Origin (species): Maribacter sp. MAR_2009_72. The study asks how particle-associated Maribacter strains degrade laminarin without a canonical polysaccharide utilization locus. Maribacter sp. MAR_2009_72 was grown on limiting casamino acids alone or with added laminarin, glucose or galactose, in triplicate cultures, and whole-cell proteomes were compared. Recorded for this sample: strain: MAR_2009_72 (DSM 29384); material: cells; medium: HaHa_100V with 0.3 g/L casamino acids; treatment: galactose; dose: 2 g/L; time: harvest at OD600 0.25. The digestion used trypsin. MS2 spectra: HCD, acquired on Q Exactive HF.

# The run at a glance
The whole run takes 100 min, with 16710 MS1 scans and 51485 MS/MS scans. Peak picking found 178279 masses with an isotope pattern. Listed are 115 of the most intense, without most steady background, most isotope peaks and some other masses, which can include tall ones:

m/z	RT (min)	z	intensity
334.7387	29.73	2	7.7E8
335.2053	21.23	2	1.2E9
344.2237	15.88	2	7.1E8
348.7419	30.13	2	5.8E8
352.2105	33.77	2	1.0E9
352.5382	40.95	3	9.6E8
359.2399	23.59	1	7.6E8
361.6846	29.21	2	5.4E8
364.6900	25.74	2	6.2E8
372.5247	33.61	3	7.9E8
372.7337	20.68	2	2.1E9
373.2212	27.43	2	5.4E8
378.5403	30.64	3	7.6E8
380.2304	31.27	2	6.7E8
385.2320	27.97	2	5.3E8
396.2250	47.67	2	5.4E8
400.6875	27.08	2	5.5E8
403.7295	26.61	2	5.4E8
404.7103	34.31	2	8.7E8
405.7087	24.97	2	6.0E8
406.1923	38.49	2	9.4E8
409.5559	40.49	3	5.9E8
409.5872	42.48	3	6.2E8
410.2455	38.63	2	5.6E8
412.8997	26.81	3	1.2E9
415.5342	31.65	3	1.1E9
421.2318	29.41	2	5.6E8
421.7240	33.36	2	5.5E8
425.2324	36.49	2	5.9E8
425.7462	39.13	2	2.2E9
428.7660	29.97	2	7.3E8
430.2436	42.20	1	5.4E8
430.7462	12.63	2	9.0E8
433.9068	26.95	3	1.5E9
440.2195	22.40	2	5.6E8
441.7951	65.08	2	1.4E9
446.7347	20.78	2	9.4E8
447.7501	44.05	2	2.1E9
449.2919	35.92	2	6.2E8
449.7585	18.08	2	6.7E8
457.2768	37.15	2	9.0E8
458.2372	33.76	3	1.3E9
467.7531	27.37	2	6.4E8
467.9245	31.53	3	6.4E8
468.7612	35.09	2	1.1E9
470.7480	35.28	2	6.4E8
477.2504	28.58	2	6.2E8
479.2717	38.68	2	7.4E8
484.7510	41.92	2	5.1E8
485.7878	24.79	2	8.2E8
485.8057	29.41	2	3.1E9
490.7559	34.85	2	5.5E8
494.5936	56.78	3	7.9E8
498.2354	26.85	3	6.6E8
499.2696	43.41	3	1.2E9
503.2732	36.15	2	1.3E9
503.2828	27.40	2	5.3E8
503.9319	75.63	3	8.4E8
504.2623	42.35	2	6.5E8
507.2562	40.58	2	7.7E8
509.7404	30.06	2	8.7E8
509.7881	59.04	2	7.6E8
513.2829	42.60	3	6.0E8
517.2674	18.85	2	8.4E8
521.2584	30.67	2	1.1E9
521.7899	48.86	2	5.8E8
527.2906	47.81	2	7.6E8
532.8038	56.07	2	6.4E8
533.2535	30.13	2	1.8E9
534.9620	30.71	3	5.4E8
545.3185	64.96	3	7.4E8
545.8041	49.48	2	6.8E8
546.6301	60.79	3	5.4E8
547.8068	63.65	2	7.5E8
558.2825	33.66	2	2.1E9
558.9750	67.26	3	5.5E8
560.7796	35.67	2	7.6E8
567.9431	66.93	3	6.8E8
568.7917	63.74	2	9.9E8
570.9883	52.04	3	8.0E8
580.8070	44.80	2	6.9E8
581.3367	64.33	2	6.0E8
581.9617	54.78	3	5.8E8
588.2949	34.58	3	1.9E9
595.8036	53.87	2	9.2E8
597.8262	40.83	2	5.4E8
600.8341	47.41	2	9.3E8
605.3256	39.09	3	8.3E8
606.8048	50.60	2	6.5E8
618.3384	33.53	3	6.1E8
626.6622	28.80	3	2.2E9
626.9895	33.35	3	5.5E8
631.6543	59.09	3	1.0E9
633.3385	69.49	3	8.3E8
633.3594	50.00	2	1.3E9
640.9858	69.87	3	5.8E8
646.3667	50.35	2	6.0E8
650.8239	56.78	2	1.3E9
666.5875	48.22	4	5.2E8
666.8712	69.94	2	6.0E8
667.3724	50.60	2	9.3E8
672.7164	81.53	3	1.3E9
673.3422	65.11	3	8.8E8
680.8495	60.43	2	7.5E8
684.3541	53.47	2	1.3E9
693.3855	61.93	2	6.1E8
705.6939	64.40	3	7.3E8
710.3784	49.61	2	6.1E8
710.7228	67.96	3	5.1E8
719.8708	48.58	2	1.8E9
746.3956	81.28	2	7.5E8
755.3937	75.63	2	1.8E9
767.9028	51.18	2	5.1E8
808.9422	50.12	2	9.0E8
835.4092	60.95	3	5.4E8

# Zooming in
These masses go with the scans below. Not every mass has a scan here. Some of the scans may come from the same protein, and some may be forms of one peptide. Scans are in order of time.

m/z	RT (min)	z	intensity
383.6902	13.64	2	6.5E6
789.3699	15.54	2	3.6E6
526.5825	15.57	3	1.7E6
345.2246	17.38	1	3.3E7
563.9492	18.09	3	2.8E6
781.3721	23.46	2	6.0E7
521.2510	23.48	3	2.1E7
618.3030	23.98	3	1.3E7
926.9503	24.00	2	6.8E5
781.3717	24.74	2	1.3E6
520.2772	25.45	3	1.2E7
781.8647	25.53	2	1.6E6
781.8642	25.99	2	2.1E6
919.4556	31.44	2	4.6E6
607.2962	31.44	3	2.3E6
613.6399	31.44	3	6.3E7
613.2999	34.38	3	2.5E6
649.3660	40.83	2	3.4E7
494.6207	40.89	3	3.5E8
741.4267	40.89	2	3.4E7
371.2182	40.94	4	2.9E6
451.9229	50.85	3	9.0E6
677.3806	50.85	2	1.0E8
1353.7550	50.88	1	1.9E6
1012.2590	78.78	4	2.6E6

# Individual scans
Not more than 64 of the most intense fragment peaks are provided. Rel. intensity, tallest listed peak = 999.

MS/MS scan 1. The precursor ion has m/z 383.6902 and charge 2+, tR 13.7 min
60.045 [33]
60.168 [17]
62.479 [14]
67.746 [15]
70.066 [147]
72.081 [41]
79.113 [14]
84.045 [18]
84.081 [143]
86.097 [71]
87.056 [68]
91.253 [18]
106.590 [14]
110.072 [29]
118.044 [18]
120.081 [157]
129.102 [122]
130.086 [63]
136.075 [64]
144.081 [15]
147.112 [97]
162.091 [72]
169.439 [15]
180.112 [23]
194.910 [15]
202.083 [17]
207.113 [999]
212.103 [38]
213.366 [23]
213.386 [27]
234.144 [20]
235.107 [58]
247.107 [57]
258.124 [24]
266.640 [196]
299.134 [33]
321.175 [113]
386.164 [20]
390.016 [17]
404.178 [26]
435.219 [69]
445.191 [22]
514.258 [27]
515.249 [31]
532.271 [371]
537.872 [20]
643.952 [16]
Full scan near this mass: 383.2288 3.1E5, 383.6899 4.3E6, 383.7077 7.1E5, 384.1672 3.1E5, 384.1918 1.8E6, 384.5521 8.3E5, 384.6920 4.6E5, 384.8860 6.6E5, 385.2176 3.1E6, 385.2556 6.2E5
Hits:
  SFPNSSK: 0.99
Protein: Oxidoreductase family, NAD-binding Rossmann fold (SAMN05192540_1267, A0A1H4LDE0, Maribacter dokdonensis)
What each peak is: 207.113 a2, 532.271 y5, 266.640 y5^2+, 120.081 imm. F, 70.066 imm. P, 84.081 imm. K-NH3, 129.102 y1-H2O, 321.175 y3, 147.112 y1, 435.219 y4, 87.056 imm. N, 130.086 y1-NH3, 235.107 b2, 212.103 internal PN, 60.045 a1, 299.134 internal PNS, 515.249 y5-NH3, 514.258 y5-H2O, 258.124 y5-NH3^2+, 234.144 y2, 386.164 internal PNSS, 202.083 internal NS

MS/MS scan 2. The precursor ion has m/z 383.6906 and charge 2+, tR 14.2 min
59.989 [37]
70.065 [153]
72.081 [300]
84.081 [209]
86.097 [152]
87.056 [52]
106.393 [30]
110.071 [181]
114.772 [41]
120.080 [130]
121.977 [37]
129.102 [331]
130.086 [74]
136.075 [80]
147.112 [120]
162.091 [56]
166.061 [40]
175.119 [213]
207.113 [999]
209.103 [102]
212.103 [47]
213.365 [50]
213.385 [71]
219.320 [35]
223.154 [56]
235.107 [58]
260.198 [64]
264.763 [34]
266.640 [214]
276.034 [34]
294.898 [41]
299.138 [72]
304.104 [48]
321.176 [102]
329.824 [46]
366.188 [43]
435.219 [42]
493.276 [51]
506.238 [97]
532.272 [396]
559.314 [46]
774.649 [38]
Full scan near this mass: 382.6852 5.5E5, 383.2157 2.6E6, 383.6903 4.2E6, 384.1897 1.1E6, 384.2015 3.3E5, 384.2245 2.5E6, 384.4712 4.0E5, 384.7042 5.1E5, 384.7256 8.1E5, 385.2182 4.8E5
Same precursor as scan 1. Shared peaks include scan 1's b2, y1, y3, y4, y5 and y5^2+.
Hits:
  SFPNSSK: 0.90
Protein: Oxidoreductase family, NAD-binding Rossmann fold (SAMN05192540_1267, A0A1H4LDE0, Maribacter dokdonensis)
What each peak is: 207.113 a2, 532.272 y5, 129.102 y1-H2O, 266.640 y5^2+, 84.081 imm. K-NH3, 70.065 imm. P, 120.080 imm. F, 147.112 y1, 321.176 y3, 130.086 y1-NH3, 235.107 b2, 87.056 imm. N, 212.103 internal PN, 435.219 y4

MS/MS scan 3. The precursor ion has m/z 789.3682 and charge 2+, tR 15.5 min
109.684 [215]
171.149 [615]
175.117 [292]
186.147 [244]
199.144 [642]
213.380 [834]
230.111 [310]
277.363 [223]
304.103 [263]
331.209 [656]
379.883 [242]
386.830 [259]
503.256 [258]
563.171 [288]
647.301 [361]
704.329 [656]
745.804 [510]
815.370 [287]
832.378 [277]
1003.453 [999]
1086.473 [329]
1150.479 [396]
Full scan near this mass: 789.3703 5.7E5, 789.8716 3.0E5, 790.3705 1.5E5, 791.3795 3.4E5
Hits:
  VVTQM[Oxidation]GNQGGSGDGVR: 0.99
Protein: Oxidoreductase family, NAD-binding Rossmann fold (SAMN05192540_1267, A0A1H4LDE0, Maribacter dokdonensis)
What each peak is: 1003.453 y11, 704.329 y8, 331.209 y3, 199.144 b2, 171.149 a2, 1150.479 y12, 647.301 y7, 230.111 internal TQ, 175.117 y1, 815.370 y9-NH3, 832.378 y9, 503.256 y5

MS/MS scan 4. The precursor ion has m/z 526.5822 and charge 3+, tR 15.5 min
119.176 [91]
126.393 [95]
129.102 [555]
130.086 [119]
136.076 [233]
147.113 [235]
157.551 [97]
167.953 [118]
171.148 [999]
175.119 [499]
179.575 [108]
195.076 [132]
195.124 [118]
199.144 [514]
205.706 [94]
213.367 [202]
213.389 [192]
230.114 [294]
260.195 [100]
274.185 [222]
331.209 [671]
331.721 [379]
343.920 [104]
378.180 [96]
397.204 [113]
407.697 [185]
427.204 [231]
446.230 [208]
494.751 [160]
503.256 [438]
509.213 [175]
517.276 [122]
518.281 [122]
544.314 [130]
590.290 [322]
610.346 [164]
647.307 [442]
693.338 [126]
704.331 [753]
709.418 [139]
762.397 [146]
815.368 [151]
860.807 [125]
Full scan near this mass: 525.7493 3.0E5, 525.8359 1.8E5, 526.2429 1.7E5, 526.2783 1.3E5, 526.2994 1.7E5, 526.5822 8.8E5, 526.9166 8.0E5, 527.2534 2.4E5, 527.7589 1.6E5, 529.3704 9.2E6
The same neutral mass as scan 3, in a different charge state and at about the same time. Shared peaks include that scan's b2, y1, y3, y5, y7 and y8.
Hits:
  VVTQM[Oxidation]GNQGGSGDGVR: 0.99
Protein: Oxidoreductase family, NAD-binding Rossmann fold (SAMN05192540_1267, A0A1H4LDE0, Maribacter dokdonensis)
What each peak is: 171.148 a2, 704.331 y8, 331.209 y3, 199.144 b2, 175.119 y1, 647.307 y7, 503.256 y5, 590.290 y6, 230.114 internal TQ, 274.185 y2, 446.230 y4, 407.697 y9-H2O^2+, 815.368 y9-NH3

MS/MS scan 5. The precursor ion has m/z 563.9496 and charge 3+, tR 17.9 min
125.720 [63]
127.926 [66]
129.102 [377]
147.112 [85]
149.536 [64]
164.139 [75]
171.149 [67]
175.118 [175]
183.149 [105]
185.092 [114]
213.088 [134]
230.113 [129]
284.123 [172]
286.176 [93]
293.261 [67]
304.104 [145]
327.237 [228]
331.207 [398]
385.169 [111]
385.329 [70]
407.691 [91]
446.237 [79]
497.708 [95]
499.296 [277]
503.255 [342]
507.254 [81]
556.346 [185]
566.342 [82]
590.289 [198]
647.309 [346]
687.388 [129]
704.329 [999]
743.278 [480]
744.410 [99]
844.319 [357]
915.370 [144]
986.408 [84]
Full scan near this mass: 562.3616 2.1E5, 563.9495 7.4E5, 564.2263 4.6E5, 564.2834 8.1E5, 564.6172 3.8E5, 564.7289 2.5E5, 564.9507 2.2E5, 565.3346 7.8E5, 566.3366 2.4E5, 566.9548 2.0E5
Compared with scan 4, the neutral mass is about 112.10 Da heavier. The peaks in common include scan 4's y1, y3, y4, y5, y6, y7 and y8.
Hits:
  KVVTQMGNQGGSGDGVR: 0.99
Protein: Oxidoreductase family, NAD-binding Rossmann fold (SAMN05192540_1267, A0A1H4LDE0, Maribacter dokdonensis)
What each peak is: 704.329 y8, 331.207 y3, 647.309 y7, 503.255 y5, 327.237 b3, 590.289 y6, 556.346 b5, 175.118 y1, 230.113 internal TQ, 687.388 b6, 744.410 b7, 407.691 y9-H2O^2+, 446.237 y4

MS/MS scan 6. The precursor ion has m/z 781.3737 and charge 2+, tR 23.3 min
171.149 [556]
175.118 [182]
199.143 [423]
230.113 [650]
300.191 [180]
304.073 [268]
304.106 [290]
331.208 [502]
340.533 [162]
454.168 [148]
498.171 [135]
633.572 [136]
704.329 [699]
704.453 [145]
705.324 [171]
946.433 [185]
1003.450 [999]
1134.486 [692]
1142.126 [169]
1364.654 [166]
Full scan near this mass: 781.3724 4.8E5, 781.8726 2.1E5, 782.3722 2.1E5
Against scan 3, the neutral mass is about 15.99 Da lighter. Shared peaks include that scan's b2, y1, y3, y8 and y11. Shifted by that mass: scan 3's y12 to 1134.486.
Hits:
  VVTQMGNQGGSGDGVR: 0.99
Protein: Oxidoreductase family, NAD-binding Rossmann fold (SAMN05192540_1267, A0A1H4LDE0, Maribacter dokdonensis)
What each peak is: 1003.450 y11, 704.329 y8, 1134.486 y12, 230.113 internal TQ, 171.149 a2, 331.208 y3, 199.143 b2, 946.433 y10, 175.118 y1, 300.191 b3

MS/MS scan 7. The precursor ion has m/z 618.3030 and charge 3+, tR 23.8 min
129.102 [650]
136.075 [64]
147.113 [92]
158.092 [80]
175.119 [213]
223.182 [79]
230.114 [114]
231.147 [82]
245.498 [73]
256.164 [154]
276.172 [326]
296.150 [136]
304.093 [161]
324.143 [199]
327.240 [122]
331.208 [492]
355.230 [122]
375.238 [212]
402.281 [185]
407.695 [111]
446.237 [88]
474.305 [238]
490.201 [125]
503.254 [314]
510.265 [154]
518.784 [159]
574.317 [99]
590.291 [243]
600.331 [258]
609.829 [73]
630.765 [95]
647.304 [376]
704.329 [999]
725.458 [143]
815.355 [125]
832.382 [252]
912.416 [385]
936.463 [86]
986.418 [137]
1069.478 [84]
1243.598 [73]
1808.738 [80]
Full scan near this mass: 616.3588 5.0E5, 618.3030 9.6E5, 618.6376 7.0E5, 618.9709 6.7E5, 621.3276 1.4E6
Against scan 4, this peptide measures about 275.16 Da heavier. Recurring here: that scan's y1, y3, y4, y5, y6, y7 and y8. Shifted by that mass: scan 4's b2 to 474.305 (b4 here).
Hits:
  FKVVTQM[Oxidation]GNQGGSGDGVR: 0.99
Protein: Oxidoreductase family, NAD-binding Rossmann fold (SAMN05192540_1267, A0A1H4LDE0, Maribacter dokdonensis)
What each peak is: 704.329 y8, 331.208 y3, 647.304 y7, 276.172 b2, 503.254 y5, 832.382 y9, 590.291 y6, 474.305 b4, 175.119 y1, 375.238 b3, 986.418 y11-NH3, 815.355 y9-NH3, 327.240 internal KVV, 230.114 internal TQ, 407.695 y9-H2O^2+, 630.765 y13-H2O^2+, 446.237 y4, 158.092 y1-NH3

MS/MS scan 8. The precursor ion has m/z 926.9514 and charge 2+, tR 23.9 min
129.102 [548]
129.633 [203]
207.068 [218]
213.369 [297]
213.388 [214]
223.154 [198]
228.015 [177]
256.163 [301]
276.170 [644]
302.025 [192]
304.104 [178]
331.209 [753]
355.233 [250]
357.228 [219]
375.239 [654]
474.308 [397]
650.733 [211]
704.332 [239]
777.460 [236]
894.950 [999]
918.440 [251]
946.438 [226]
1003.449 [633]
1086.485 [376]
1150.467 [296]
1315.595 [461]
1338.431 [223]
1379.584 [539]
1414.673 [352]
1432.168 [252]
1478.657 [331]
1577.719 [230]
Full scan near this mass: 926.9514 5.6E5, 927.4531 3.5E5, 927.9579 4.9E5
The same neutral mass as scan 7, in a different charge state and at about the same time. Shared peaks include that scan's b2, b3, b4, y3 and y8.
Hits:
  FKVVTQM[Oxidation]GNQGGSGDGVR: 0.90
Protein: Oxidoreductase family, NAD-binding Rossmann fold (SAMN05192540_1267, A0A1H4LDE0, Maribacter dokdonensis)
What each peak is: 894.950 precursor-CH4SO^2+, 331.209 y3, 375.239 b3, 276.170 b2, 1003.449 y11, 1379.584 y14, 1315.595 y14-CH4SO, 474.308 b4, 1086.485 y12-CH4SO, 1414.673 y15-CH4SO, 1478.657 y15, 918.440 precursor-NH3^2+, 704.332 y8, 1577.719 y16, 946.438 y10, 357.228 b3-H2O

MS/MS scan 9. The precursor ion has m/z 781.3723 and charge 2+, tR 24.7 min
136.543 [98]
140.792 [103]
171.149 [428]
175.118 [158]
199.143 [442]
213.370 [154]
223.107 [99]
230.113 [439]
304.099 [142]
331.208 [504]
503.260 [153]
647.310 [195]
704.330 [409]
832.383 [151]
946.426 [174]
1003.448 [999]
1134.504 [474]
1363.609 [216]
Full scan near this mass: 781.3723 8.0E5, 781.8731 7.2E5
The same precursor as scan 6. Shared peaks include scan 6's b2, y1, y3, y8, y10, y11 and y12.
Hits:
  VVTQMGNQGGSGDGVR: 0.99
Protein: Oxidoreductase family, NAD-binding Rossmann fold (SAMN05192540_1267, A0A1H4LDE0, Maribacter dokdonensis)
What each peak is: 1003.448 y11, 331.208 y3, 1134.504 y12, 199.143 b2, 230.113 internal TQ, 171.149 a2, 704.330 y8, 1363.609 y14, 647.310 y7, 946.426 y10, 175.118 y1, 503.260 y5, 832.383 y9

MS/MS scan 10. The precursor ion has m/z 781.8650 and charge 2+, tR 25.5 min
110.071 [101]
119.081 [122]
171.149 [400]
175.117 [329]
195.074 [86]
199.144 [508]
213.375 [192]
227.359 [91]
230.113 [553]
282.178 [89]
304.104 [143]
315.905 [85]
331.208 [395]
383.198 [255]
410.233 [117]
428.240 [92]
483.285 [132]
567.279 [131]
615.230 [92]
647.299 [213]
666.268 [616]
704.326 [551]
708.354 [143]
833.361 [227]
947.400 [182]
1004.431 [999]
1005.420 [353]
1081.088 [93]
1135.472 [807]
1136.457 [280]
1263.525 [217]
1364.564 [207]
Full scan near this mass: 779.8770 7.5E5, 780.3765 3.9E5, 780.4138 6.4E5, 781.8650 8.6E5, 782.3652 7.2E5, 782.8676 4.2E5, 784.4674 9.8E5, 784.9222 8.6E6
Relative to scan 6, this peptide measures about 0.98 Da heavier. The peaks in common include scan 6's b2, y1, y3 and y8. Moved by the same mass: scan 6's y10 to 947.400, y11 to 1004.431, y12 to 1135.472.
Hits:
  VVTQMGNQ[Deamidated]GGSGDGVR: 0.95
  VVTQMGN[Deamidated]QGGSGDGVR: 0.05
These differ only in where the modification sits.
Protein: Oxidoreductase family, NAD-binding Rossmann fold (SAMN05192540_1267, A0A1H4LDE0, Maribacter dokdonensis)
What each peak is, assuming the first: 1004.431 y11, 1135.472 y12, 230.113 internal TQ, 704.326 y8, 199.144 b2, 171.149 a2, 331.208 y3, 175.117 y1, 833.361 y9, 1263.525 y13, 647.299 y7, 1364.564 y14, 947.400 y10, 410.233 b4-H2O, 428.240 b4, 282.178 b3-H2O

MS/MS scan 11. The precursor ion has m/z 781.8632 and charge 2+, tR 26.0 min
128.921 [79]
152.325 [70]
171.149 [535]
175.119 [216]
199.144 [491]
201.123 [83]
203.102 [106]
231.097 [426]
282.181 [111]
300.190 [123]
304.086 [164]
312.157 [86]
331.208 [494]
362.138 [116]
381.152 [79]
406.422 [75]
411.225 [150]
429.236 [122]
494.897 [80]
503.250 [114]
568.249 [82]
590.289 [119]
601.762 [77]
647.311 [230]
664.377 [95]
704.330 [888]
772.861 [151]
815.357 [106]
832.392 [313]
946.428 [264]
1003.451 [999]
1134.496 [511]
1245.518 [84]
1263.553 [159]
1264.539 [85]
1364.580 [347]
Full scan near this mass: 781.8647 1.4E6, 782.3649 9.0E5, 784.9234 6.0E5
Same precursor as scan 10. A modification may sit on another residue here, which would move the fragments between the two sites. Recurring here: that scan's b2, y1, y3, y7, y8, y13 and y14.
Hits:
  VVTQ[Deamidated]MGNQGGSGDGVR: 0.99
Protein: Oxidoreductase family, NAD-binding Rossmann fold (SAMN05192540_1267, A0A1H4LDE0, Maribacter dokdonensis)
What each peak is: 1003.451 y11, 704.330 y8, 171.149 a2, 1134.496 y12, 331.208 y3, 199.144 b2, 231.097 internal TQ[Deamidated], 1364.580 y14, 832.392 y9, 946.428 y10, 647.311 y7, 175.119 y1, 1263.553 y13, 772.861 precursor-H2O^2+, 411.225 b4-H2O, 300.190 b3, 429.236 b4, 590.289 y6, 362.138 internal TQ[Deamidated]M, 503.250 y5, 282.181 b3-H2O, 203.102 internal TQ[Deamidated]-CO, 815.357 y9-NH3, 1245.518 y13-H2O, 201.123 internal VT

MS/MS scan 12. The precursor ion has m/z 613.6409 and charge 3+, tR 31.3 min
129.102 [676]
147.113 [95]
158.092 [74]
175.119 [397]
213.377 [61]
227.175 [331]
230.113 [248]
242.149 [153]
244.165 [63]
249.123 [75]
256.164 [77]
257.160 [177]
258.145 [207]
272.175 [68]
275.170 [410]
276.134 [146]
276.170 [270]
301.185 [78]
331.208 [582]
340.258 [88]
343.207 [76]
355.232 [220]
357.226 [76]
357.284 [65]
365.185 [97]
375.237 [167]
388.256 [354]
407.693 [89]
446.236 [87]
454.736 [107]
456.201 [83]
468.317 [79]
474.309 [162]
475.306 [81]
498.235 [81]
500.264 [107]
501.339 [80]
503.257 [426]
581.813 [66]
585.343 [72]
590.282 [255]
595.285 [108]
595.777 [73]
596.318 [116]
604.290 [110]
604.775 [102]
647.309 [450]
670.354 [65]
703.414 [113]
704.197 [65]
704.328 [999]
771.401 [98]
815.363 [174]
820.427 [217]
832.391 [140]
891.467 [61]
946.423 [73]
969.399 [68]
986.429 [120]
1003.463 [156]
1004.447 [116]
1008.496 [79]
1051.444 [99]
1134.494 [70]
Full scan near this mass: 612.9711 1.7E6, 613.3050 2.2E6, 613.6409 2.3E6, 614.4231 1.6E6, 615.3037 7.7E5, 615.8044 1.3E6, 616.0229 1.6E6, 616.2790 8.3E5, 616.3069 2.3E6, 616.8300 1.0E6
Hits:
  FKVVTQMGNQGGSGDGVR picked at isotope +2: 0.99
Protein: Oxidoreductase family, NAD-binding Rossmann fold (SAMN05192540_1267, A0A1H4LDE0, Maribacter dokdonensis)
What each peak is: 704.328 y8, 331.208 y3, 647.309 y7, 503.257 y5, 175.119 y1, 276.170 b2, 590.282 y6, 230.113 internal TQ, 257.160 y2-NH3, 815.363 y9-NH3, 375.237 b3, 474.309 b4, 1003.463 y11, 832.391 y9, 986.429 y11-NH3, 703.414 b6, 407.693 y9-H2O^2+, 446.236 y4, 343.207 b6-H2O^2+, 357.226 b3-H2O, 158.092 y1-NH3, 946.423 y10, 1134.494 y12, 891.467 b8

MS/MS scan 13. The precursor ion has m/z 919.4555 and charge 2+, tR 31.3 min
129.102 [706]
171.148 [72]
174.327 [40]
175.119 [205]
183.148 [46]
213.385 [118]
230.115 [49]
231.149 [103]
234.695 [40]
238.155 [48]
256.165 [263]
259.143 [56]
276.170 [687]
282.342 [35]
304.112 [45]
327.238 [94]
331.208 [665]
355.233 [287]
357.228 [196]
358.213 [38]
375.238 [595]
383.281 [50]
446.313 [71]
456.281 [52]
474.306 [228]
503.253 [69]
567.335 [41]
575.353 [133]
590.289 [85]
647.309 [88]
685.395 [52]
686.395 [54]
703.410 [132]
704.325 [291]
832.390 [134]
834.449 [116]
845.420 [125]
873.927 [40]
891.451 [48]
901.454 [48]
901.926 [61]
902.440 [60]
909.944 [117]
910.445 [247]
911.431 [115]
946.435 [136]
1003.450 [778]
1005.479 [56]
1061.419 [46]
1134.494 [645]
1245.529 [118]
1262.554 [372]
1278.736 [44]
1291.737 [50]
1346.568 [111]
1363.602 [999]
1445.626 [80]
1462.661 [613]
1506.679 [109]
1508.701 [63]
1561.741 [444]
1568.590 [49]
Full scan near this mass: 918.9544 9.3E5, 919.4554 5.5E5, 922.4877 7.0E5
Hits:
  FKVVTQMGNQGGSGDGVR picked at isotope +1: 0.99
Protein: Oxidoreductase family, NAD-binding Rossmann fold (SAMN05192540_1267, A0A1H4LDE0, Maribacter dokdonensis)
What each peak is: 1363.602 y14, 1003.450 y11, 276.170 b2, 331.208 y3, 1134.494 y12, 1462.661 y15, 375.238 b3, 1561.741 y16, 1262.554 y13, 704.325 y8, 910.445 precursor-NH3^2+, 474.306 b4, 175.119 y1, 357.228 b3-H2O, 946.435 y10, 832.390 y9, 575.353 b5, 703.410 b6, 845.420 y17^2+, 1245.529 y13-NH3, 909.944 precursor-H2O^2+, 834.449 b7, 1346.568 y14-NH3, 1506.679 b15, 327.238 internal KVV, 647.309 y7, 590.289 y6, 1445.626 y15-NH3, 446.313 a4, 503.253 y5, 259.143 b2-NH3, 686.395 b6-NH3, 685.395 b6-H2O, 230.115 internal TQ, 358.213 b3-NH3

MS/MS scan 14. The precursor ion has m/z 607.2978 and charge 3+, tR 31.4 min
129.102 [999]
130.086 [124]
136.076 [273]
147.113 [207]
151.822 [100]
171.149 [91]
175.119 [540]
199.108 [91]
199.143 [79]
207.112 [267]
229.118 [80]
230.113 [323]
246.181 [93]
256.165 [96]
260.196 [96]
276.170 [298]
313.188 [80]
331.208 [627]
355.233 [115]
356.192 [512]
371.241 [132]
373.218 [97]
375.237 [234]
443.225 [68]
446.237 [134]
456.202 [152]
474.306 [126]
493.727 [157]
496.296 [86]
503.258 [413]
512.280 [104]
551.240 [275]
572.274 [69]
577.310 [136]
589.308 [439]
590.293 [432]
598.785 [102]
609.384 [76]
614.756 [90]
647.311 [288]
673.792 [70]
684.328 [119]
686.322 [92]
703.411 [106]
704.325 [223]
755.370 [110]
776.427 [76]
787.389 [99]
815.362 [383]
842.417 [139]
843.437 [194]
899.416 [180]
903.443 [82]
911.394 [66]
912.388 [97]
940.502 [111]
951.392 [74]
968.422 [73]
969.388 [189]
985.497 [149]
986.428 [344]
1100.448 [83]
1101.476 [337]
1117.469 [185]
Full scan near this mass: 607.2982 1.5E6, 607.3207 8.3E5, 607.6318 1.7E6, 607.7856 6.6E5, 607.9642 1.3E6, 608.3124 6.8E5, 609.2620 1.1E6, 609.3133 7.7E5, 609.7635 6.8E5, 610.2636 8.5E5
Hits:
  FKVVTQMGN[Ammonia-loss]QGGSGDGVR: 0.45
  FKVVTQMGNQ[Ammonia-loss]GGSGDGVR: 0.30
These differ only in where the modification sits.
Protein: Oxidoreductase family, NAD-binding Rossmann fold (SAMN05192540_1267, A0A1H4LDE0, Maribacter dokdonensis), if the peptide is right
What each peak is, assuming the first: 331.208 y3, 175.119 y1, 590.293 y6, 503.258 y5, 815.362 y9-NH3, 986.428 y11, 230.113 internal TQ, 276.170 b2, 647.311 y7, 375.237 b3, 704.325 y8, 969.388 y11-NH3, 1117.469 y12, 456.202 y10-H2O^2+, 446.237 y4, 474.306 b4, 703.411 b6, 912.388 y10-NH3, 686.322 y8-H2O, 171.149 internal VV-CO, 614.756 y13-NH3^2+, 1100.448 y12-NH3, 199.143 internal VV, 968.422 y11-H2O, 673.792 y14^2+, 572.274 y6-H2O, 911.394 y10-H2O

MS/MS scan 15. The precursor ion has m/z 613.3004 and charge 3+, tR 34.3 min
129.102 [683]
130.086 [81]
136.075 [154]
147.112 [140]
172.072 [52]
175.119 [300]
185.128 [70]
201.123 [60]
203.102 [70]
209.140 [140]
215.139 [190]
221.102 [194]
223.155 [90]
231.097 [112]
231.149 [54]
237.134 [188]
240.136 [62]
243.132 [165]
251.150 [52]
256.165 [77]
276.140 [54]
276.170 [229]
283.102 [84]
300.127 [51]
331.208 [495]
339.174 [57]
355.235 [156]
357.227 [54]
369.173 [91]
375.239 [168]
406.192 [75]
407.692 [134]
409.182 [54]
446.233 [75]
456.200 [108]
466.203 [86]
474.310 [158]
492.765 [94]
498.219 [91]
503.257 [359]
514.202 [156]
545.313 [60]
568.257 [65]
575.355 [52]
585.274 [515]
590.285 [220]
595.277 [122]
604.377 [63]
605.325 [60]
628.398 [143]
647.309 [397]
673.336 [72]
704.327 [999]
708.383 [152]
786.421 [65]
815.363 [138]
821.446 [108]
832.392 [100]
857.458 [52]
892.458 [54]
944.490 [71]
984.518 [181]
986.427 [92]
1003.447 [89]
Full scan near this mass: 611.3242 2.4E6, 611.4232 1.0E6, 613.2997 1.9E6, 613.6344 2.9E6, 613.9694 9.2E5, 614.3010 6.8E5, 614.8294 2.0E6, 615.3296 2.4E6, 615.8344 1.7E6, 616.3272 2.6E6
Compared with scan 10, this peptide measures about 275.16 Da heavier. Shared peaks include that scan's y1, y3, y7 and y8. Moved by the same mass: that scan's b2 to 474.310 (b4 here).
Hits:
  FKVVTQ[Deamidated]MGNQGGSGDGVR: 0.90
Protein: Oxidoreductase family, NAD-binding Rossmann fold (SAMN05192540_1267, A0A1H4LDE0, Maribacter dokdonensis)
What each peak is: 704.327 y8, 331.208 y3, 647.309 y7, 503.257 y5, 175.119 y1, 276.170 b2, 590.285 y6, 375.239 b3, 474.310 b4, 815.363 y9-NH3, 407.692 y9-H2O^2+, 231.097 internal TQ[Deamidated], 832.392 y9, 986.427 y11-NH3, 1003.447 y11, 446.233 y4, 203.102 internal TQ[Deamidated]-CO, 201.123 internal VT, 357.227 b3-H2O, 892.458 b8, 575.355 b5, 172.072 internal GN

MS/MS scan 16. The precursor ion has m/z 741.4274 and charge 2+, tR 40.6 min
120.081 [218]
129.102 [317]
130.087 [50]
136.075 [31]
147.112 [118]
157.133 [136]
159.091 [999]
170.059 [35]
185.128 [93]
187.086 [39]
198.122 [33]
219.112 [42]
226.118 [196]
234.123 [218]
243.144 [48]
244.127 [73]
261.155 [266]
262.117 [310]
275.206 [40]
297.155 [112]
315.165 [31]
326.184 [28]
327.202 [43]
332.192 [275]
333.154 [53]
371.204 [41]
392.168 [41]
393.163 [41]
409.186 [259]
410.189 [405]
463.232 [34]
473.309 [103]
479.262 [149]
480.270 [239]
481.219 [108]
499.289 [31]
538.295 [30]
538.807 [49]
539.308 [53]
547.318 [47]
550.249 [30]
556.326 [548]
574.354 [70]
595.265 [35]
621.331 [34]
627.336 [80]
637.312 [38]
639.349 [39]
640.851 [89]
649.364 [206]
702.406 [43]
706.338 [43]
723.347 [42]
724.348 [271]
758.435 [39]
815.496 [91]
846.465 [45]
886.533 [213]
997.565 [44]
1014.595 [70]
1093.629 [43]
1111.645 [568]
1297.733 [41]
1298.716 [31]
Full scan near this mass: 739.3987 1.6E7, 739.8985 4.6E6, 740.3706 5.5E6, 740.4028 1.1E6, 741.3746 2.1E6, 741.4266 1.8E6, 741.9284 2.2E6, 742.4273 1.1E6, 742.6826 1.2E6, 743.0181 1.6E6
Hits:
  AIWPQALQTPTKK: 0.99
Protein: Oxidoreductase family, NAD-binding Rossmann fold (SAMN05192540_1267, A0A1H4LDE0, Maribacter dokdonensis)
What each peak is: 159.091 imm. W, 1111.645 y10, 556.326 y10^2+, 129.102 y1-H2O, 886.533 y8, 649.364 y11^2+, 226.118 internal PQ, 157.133 a2, 147.112 y1, 297.155 internal PQA, 473.309 y4, 185.128 b2, 815.496 y7, 640.851 y11-NH3^2+, 574.354 y5, 1014.595 y9, 130.087 y1-NH3, 547.318 y10-H2O^2+, 997.565 y9-NH3, 1093.629 y10-H2O, 327.202 internal PTK, 371.204 b3, 1297.733 y11, 275.206 y2, 639.349 internal PQALQT, 198.122 internal PQ-CO, 499.289 y9-NH3^2+, 538.295 internal PQALQ

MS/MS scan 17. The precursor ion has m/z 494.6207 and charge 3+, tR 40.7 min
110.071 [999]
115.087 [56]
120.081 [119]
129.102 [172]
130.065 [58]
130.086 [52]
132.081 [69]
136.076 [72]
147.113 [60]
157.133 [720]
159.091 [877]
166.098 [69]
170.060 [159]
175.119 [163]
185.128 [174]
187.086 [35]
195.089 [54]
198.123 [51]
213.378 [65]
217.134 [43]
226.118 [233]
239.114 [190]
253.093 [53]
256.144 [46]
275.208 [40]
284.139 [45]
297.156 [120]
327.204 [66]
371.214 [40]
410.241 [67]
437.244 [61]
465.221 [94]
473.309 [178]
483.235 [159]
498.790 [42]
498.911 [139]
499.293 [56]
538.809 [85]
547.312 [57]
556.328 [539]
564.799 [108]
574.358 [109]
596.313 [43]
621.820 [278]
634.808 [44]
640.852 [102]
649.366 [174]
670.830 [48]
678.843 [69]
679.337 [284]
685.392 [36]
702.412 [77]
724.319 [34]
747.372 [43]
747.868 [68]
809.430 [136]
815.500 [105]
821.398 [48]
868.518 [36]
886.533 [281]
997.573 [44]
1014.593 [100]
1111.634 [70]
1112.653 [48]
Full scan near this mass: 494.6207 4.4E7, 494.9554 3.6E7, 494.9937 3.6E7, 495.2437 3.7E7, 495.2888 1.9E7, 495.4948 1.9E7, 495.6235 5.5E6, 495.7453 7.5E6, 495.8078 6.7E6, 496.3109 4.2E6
The same neutral mass as scan 16, at another charge and at about the same time. The peaks in common include that scan's y4, y5, y7, y8, y9, y10, y10^2+ and y11^2+.
Hits:
  AIWPQALQTPTKK: 0.99
Protein: Oxidoreductase family, NAD-binding Rossmann fold (SAMN05192540_1267, A0A1H4LDE0, Maribacter dokdonensis)
What each peak is: 159.091 imm. W, 157.133 a2, 556.328 y10^2+, 886.533 y8, 226.118 internal PQ, 473.309 y4, 649.366 y11^2+, 185.128 b2, 129.102 y1-H2O, 483.235 internal WPQA, 297.156 internal PQA, 574.358 y5, 815.500 y7, 640.852 y11-NH3^2+, 1014.593 y9, 702.412 y6, 1111.634 y10, 410.241 internal PQAL, 327.204 internal PTK, 147.113 y1, 499.293 y9-NH3^2+, 130.086 y1-NH3, 198.123 internal PQ-CO, 256.144 internal WP-CO, 284.139 internal WP, 997.573 y9-NH3, 596.313 b5, 498.790 y9-H2O^2+, 275.208 y2, 685.392 y6-NH3, 868.518 y8-H2O

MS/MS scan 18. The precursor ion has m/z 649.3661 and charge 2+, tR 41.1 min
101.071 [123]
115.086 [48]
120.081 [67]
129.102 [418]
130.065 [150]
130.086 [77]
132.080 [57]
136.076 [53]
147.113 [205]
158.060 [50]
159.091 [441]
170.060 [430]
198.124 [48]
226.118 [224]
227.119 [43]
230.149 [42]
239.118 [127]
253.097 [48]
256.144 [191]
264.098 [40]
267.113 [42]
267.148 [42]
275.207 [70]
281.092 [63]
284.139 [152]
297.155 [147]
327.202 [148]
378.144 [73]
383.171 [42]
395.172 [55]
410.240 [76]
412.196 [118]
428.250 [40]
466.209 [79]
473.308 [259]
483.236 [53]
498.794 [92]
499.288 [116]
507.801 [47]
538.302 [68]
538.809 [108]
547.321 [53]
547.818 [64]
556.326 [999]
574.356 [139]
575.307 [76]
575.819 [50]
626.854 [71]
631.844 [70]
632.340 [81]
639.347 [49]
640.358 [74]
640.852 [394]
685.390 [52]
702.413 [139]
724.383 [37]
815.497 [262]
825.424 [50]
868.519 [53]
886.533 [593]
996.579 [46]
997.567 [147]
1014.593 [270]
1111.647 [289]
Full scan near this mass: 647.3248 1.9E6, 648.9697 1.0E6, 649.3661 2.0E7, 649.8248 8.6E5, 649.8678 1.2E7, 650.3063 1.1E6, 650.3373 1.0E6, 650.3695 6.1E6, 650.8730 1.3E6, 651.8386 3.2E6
Relative to scan 16, this peptide measures about 184.12 Da lighter. Recurring here: scan 16's y2, y4, y5, y7, y8, y9, y10 and y10^2+.
Hits:
  WPQALQTPTKK: 0.99
Protein: Oxidoreductase family, NAD-binding Rossmann fold (SAMN05192540_1267, A0A1H4LDE0, Maribacter dokdonensis)
What each peak is: 556.326 y10^2+, 886.533 y8, 159.091 imm. W, 129.102 y1-H2O, 640.852 precursor-NH3^2+, 1111.647 y10, 1014.593 y9, 815.497 y7, 473.308 y4, 226.118 internal PQ, 147.113 y1, 256.144 a2, 284.139 b2, 327.202 internal PTK, 997.567 y9-NH3, 297.155 internal PQA, 702.413 y6, 574.356 y5, 101.071 imm. Q, 412.196 b3, 499.288 y9-NH3^2+, 498.794 y9-H2O^2+, 466.209 b4-NH3, 130.086 y1-NH3, 410.240 internal PQAL, 640.358 precursor-H2O^2+, 275.207 y2, 547.818 y10-NH3^2+, 395.172 b3-NH3, 868.519 y8-H2O, 483.236 b4, 547.321 y10-H2O^2+, 685.390 y6-NH3, 825.424 b7, 639.347 internal PQALQT, 198.124 internal PQ-CO, 507.801 y9^2+, 996.579 y9-H2O, 230.149 internal TK, 428.250 internal TPTK, 724.383 b6

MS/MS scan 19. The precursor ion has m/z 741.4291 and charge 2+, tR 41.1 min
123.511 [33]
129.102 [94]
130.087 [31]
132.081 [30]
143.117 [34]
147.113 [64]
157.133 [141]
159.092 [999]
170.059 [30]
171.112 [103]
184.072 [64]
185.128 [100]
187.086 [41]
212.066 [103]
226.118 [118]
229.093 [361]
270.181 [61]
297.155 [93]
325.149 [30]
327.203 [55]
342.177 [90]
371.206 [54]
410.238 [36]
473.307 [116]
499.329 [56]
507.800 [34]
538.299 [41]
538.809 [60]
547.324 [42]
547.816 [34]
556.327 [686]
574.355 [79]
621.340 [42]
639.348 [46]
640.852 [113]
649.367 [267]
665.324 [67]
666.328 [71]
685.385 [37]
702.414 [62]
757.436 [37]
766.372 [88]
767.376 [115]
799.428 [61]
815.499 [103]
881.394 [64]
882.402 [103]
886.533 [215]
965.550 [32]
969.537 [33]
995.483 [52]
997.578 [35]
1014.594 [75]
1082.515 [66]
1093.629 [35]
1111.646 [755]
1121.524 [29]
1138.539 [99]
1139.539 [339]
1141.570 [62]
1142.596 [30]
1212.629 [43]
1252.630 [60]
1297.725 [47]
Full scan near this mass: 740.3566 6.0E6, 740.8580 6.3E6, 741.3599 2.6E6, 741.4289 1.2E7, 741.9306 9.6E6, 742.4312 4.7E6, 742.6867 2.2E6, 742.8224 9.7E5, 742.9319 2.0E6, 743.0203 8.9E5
Same neutral mass as scan 17, at another charge and at about the same time. The peaks in common include scan 17's y5, y6, y7, y8, y9, y10, y10^2+ and y11^2+.
Hits:
  AIWPQALQTPTKK: 0.99
Protein: Oxidoreductase family, NAD-binding Rossmann fold (SAMN05192540_1267, A0A1H4LDE0, Maribacter dokdonensis)
What each peak is: 159.092 imm. W, 1111.646 y10, 556.327 y10^2+, 649.367 y11^2+, 886.533 y8, 157.133 a2, 226.118 internal PQ, 473.307 y4, 640.852 y11-NH3^2+, 815.499 y7, 185.128 b2, 129.102 y1-H2O, 297.155 internal PQA, 574.355 y5, 1014.594 y9, 147.113 y1, 702.414 y6, 327.203 internal PTK, 371.206 b3, 1297.725 y11, 639.348 internal PQALQT, 547.324 y10-H2O^2+, 538.299 internal PQALQ, 685.385 y6-NH3, 410.238 internal PQAL, 1093.629 y10-H2O, 507.800 y9^2+, 547.816 y10-NH3^2+, 130.087 y1-NH3

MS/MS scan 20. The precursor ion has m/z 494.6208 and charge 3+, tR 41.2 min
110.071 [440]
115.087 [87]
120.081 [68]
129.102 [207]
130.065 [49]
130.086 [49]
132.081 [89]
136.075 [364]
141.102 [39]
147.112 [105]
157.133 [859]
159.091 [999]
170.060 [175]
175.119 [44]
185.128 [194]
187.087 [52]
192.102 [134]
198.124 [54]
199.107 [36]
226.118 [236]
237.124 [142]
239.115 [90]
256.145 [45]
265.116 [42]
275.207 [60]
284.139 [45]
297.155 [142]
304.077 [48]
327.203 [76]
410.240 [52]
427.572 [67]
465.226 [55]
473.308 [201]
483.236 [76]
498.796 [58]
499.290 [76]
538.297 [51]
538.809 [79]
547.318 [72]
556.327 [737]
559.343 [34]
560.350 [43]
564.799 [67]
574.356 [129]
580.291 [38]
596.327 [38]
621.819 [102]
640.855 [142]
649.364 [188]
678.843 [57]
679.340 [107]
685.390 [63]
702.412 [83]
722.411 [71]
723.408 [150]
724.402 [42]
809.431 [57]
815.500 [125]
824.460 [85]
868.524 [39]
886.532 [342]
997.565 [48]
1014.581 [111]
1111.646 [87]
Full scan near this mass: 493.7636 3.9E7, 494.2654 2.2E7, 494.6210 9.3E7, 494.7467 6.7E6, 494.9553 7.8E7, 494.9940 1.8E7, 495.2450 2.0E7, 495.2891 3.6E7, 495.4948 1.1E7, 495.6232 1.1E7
Same precursor as scan 17. The peaks in common include that scan's y5, y6, y7, y8, y9, y10, y10^2+ and y11^2+.
Hits:
  AIWPQALQTPTKK: 0.99
Protein: Oxidoreductase family, NAD-binding Rossmann fold (SAMN05192540_1267, A0A1H4LDE0, Maribacter dokdonensis)
What each peak is: 159.091 imm. W, 157.133 a2, 556.327 y10^2+, 886.532 y8, 226.118 internal PQ, 129.102 y1-H2O, 473.308 y4, 185.128 b2, 649.364 y11^2+, 297.155 internal PQA, 640.855 y11-NH3^2+, 574.356 y5, 815.500 y7, 1014.581 y9, 147.112 y1, 1111.646 y10, 702.412 y6, 499.290 y9-NH3^2+, 327.203 internal PTK, 483.236 internal WPQA, 547.318 y10-H2O^2+, 685.390 y6-NH3, 275.207 y2, 498.796 y9-H2O^2+, 198.124 internal PQ-CO, 410.240 internal PQAL, 538.297 internal PQALQ, 130.086 y1-NH3, 997.565 y9-NH3, 284.139 internal WP, 256.145 internal WP-CO, 868.524 y8-H2O, 596.327 b5, 199.107 internal TP

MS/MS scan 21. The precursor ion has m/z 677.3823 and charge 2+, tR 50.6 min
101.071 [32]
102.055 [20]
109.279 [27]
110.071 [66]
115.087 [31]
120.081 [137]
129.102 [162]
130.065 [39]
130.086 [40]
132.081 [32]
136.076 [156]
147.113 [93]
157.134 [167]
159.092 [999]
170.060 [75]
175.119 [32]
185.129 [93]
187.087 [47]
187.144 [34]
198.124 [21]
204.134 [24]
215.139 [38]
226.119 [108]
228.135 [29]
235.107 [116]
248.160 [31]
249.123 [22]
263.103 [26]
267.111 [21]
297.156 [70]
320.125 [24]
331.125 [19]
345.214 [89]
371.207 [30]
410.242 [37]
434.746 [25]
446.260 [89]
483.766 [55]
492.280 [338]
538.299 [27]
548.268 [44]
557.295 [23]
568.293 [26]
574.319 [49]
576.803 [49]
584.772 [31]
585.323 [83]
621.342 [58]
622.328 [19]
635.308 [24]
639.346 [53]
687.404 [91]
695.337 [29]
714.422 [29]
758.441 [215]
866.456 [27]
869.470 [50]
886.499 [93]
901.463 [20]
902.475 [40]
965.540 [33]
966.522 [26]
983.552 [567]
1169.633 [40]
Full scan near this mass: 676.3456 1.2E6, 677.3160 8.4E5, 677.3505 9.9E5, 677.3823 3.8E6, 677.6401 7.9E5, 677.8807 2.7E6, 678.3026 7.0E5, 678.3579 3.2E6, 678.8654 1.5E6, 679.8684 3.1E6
Against scan 16, the neutral mass is about 128.09 Da lighter. Shared peaks include that scan's b2, b3 and y1. Shifted by that mass: that scan's y4 to 345.214 (y3 here), y5 to 446.260 (y4 here), y7 to 687.404 (y6 here), y8 to 758.441 (y7 here), y9 to 886.499 (y8 here).
Hits:
  AIWPQALQTPTK: 0.99
Protein: Oxidoreductase family, NAD-binding Rossmann fold (SAMN05192540_1267, A0A1H4LDE0, Maribacter dokdonensis)
What each peak is: 159.092 imm. W, 983.552 y9, 492.280 y9^2+, 758.441 y7, 157.134 a2, 129.102 y1-H2O, 226.119 internal PQ, 185.129 b2, 886.499 y8, 147.113 y1, 687.404 y6, 446.260 y4, 345.214 y3, 585.323 y10^2+, 297.156 internal PQA, 483.766 y9-NH3^2+, 639.346 internal PQALQT, 869.470 y8-NH3, 576.803 y10-NH3^2+, 574.319 y5, 1169.633 y10, 130.086 y1-NH3, 410.242 internal PQAL, 965.540 y9-H2O, 101.071 imm. Q, 248.160 y2, 371.207 b3, 538.299 internal PQALQ, 966.522 y9-NH3, 434.746 y8-H2O^2+, 557.295 y5-NH3, 198.124 internal PQ-CO

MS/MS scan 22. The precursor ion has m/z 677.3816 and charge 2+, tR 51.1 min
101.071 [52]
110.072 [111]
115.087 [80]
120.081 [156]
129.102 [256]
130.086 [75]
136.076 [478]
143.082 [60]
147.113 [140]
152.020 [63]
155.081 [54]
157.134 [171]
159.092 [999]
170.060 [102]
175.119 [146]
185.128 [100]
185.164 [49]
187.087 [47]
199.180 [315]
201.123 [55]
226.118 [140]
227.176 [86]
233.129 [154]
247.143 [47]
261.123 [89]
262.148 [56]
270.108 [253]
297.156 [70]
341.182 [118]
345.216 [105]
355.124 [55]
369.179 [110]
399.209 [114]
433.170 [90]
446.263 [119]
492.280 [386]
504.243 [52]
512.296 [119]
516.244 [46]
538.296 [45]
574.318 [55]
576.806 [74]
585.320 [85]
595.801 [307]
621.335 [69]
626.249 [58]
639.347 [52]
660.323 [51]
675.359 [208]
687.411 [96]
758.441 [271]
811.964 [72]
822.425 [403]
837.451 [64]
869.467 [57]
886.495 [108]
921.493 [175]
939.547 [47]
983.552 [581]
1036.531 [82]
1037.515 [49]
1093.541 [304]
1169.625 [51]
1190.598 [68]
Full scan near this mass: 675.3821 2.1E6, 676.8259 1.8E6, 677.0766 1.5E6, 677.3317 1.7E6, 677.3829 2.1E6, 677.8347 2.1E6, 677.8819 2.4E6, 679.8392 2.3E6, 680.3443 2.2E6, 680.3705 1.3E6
The same precursor as scan 21. Shared peaks include that scan's y5, y6, y7, y8, y9, y9^2+, y10 and y10^2+.
Hits:
  AIWPQALQTPTK: 0.99
Protein: Oxidoreductase family, NAD-binding Rossmann fold (SAMN05192540_1267, A0A1H4LDE0, Maribacter dokdonensis)
What each peak is: 159.092 imm. W, 983.552 y9, 492.280 y9^2+, 758.441 y7, 129.102 y1-H2O, 157.134 a2, 147.113 y1, 446.263 y4, 886.495 y8, 345.216 y3, 185.128 b2, 687.411 y6, 585.320 y10^2+, 130.086 y1-NH3, 576.806 y10-NH3^2+, 297.156 internal PQA, 869.467 y8-NH3, 574.318 y5, 101.071 imm. Q, 639.347 internal PQALQT, 1169.625 y10, 538.296 internal PQALQ

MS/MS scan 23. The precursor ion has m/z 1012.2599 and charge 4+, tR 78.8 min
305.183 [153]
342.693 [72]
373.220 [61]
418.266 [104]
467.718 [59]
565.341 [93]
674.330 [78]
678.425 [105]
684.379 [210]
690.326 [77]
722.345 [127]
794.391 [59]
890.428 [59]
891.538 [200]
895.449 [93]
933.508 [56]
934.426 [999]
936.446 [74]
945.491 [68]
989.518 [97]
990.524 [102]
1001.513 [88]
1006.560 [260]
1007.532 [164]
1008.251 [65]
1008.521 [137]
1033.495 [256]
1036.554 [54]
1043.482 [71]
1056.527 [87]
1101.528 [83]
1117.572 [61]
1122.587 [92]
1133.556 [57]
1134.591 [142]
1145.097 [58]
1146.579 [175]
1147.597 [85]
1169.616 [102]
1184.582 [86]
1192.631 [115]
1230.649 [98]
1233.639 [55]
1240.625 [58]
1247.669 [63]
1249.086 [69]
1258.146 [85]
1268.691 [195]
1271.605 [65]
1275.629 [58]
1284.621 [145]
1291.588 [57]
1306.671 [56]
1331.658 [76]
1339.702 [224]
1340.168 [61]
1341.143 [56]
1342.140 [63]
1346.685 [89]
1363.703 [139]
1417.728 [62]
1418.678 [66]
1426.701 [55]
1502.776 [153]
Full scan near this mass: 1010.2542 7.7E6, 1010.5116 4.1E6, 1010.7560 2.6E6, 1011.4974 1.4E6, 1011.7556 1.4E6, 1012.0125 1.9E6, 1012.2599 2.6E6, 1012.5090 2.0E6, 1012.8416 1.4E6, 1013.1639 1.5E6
Hits:
  IKVTWM[Oxidation]DGGLLPERPEELGDDEALGNWDGGVLFIGTK picked at isotope +2: 0.90
Protein: Oxidoreductase family, NAD-binding Rossmann fold (SAMN05192540_1267, A0A1H4LDE0, Maribacter dokdonensis)
What each peak is: 1006.560 y10, 891.538 y9, 305.183 y3, 1284.621 b23^2+, 1363.703 y13, 1192.631 y11, 678.425 y6, 418.266 y4, 990.524 y10-NH3 isotope, 1230.649 b11, 989.518 y10-NH3, 565.341 y5, 1346.685 y13-NH3, 1184.582 b21^2+, 1249.086 b22^2+, 1117.572 b10, 890.428 b7, 1275.629 b23-H2O^2+, 1306.671 y12, 1341.143 b24^2+, 1426.701 b26^2+

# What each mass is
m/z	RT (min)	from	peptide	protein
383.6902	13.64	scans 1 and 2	SFPNSSK	Oxidoreductase family, NAD-binding Rossmann fold (A0A1H4LDE0)
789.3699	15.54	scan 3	VVTQM[Oxidation]GNQGGSGDGVR	Oxidoreductase family, NAD-binding Rossmann fold (A0A1H4LDE0)
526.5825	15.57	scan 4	VVTQM[Oxidation]GNQGGSGDGVR	Oxidoreductase family, NAD-binding Rossmann fold (A0A1H4LDE0)
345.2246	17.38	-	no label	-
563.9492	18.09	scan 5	KVVTQMGNQGGSGDGVR	Oxidoreductase family, NAD-binding Rossmann fold (A0A1H4LDE0)
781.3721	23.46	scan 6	VVTQMGNQGGSGDGVR	Oxidoreductase family, NAD-binding Rossmann fold (A0A1H4LDE0)
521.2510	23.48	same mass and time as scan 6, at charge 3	VVTQMGNQGGSGDGVR	Oxidoreductase family, NAD-binding Rossmann fold (A0A1H4LDE0)
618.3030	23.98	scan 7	FKVVTQM[Oxidation]GNQGGSGDGVR	Oxidoreductase family, NAD-binding Rossmann fold (A0A1H4LDE0)
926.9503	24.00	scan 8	FKVVTQM[Oxidation]GNQGGSGDGVR	Oxidoreductase family, NAD-binding Rossmann fold (A0A1H4LDE0)
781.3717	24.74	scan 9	VVTQMGNQGGSGDGVR	Oxidoreductase family, NAD-binding Rossmann fold (A0A1H4LDE0)
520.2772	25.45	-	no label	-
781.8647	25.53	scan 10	VVTQMGNQ[Deamidated]GGSGDGVR (site uncertain)	Oxidoreductase family, NAD-binding Rossmann fold (A0A1H4LDE0)
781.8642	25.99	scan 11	VVTQ[Deamidated]MGNQGGSGDGVR	Oxidoreductase family, NAD-binding Rossmann fold (A0A1H4LDE0)
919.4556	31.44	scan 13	FKVVTQMGNQGGSGDGVR picked at isotope +1	Oxidoreductase family, NAD-binding Rossmann fold (A0A1H4LDE0)
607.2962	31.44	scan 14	FKVVTQMGN[Ammonia-loss]QGGSGDGVR (only a guess)	Oxidoreductase family, NAD-binding Rossmann fold (A0A1H4LDE0), if the peptide is right
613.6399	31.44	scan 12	FKVVTQMGNQGGSGDGVR picked at isotope +2	Oxidoreductase family, NAD-binding Rossmann fold (A0A1H4LDE0)
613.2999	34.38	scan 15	FKVVTQ[Deamidated]MGNQGGSGDGVR	Oxidoreductase family, NAD-binding Rossmann fold (A0A1H4LDE0)
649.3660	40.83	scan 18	WPQALQTPTKK	Oxidoreductase family, NAD-binding Rossmann fold (A0A1H4LDE0)
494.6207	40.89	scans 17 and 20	AIWPQALQTPTKK	Oxidoreductase family, NAD-binding Rossmann fold (A0A1H4LDE0)
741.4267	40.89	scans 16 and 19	AIWPQALQTPTKK	Oxidoreductase family, NAD-binding Rossmann fold (A0A1H4LDE0)
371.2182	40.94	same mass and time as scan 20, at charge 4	AIWPQALQTPTKK	Oxidoreductase family, NAD-binding Rossmann fold (A0A1H4LDE0)
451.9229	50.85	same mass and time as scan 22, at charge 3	AIWPQALQTPTK	Oxidoreductase family, NAD-binding Rossmann fold (A0A1H4LDE0)
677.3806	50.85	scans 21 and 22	AIWPQALQTPTK	Oxidoreductase family, NAD-binding Rossmann fold (A0A1H4LDE0)
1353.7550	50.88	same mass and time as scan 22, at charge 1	AIWPQALQTPTK	Oxidoreductase family, NAD-binding Rossmann fold (A0A1H4LDE0)
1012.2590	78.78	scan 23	IKVTWM[Oxidation]DGGLLPERPEELGDDEALGNWDGGVLFIGTK picked at isotope +2	Oxidoreductase family, NAD-binding Rossmann fold (A0A1H4LDE0)

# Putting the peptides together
- Scans 1, 2, 3, 4, 5, 6, 7, 8, 9, 10, 11, 12, 13, 15, 16, 17, 18, 19, 20, 21, 22 and 23: 8 peptides of Oxidoreductase family, NAD-binding Rossmann fold (SAMN05192540_1267, A0A1H4LDE0, Maribacter dokdonensis). These scans cover residues 160-177, 201-213, 297-303 and 317-353 of its 485 residues. Scan 14 may belong here too.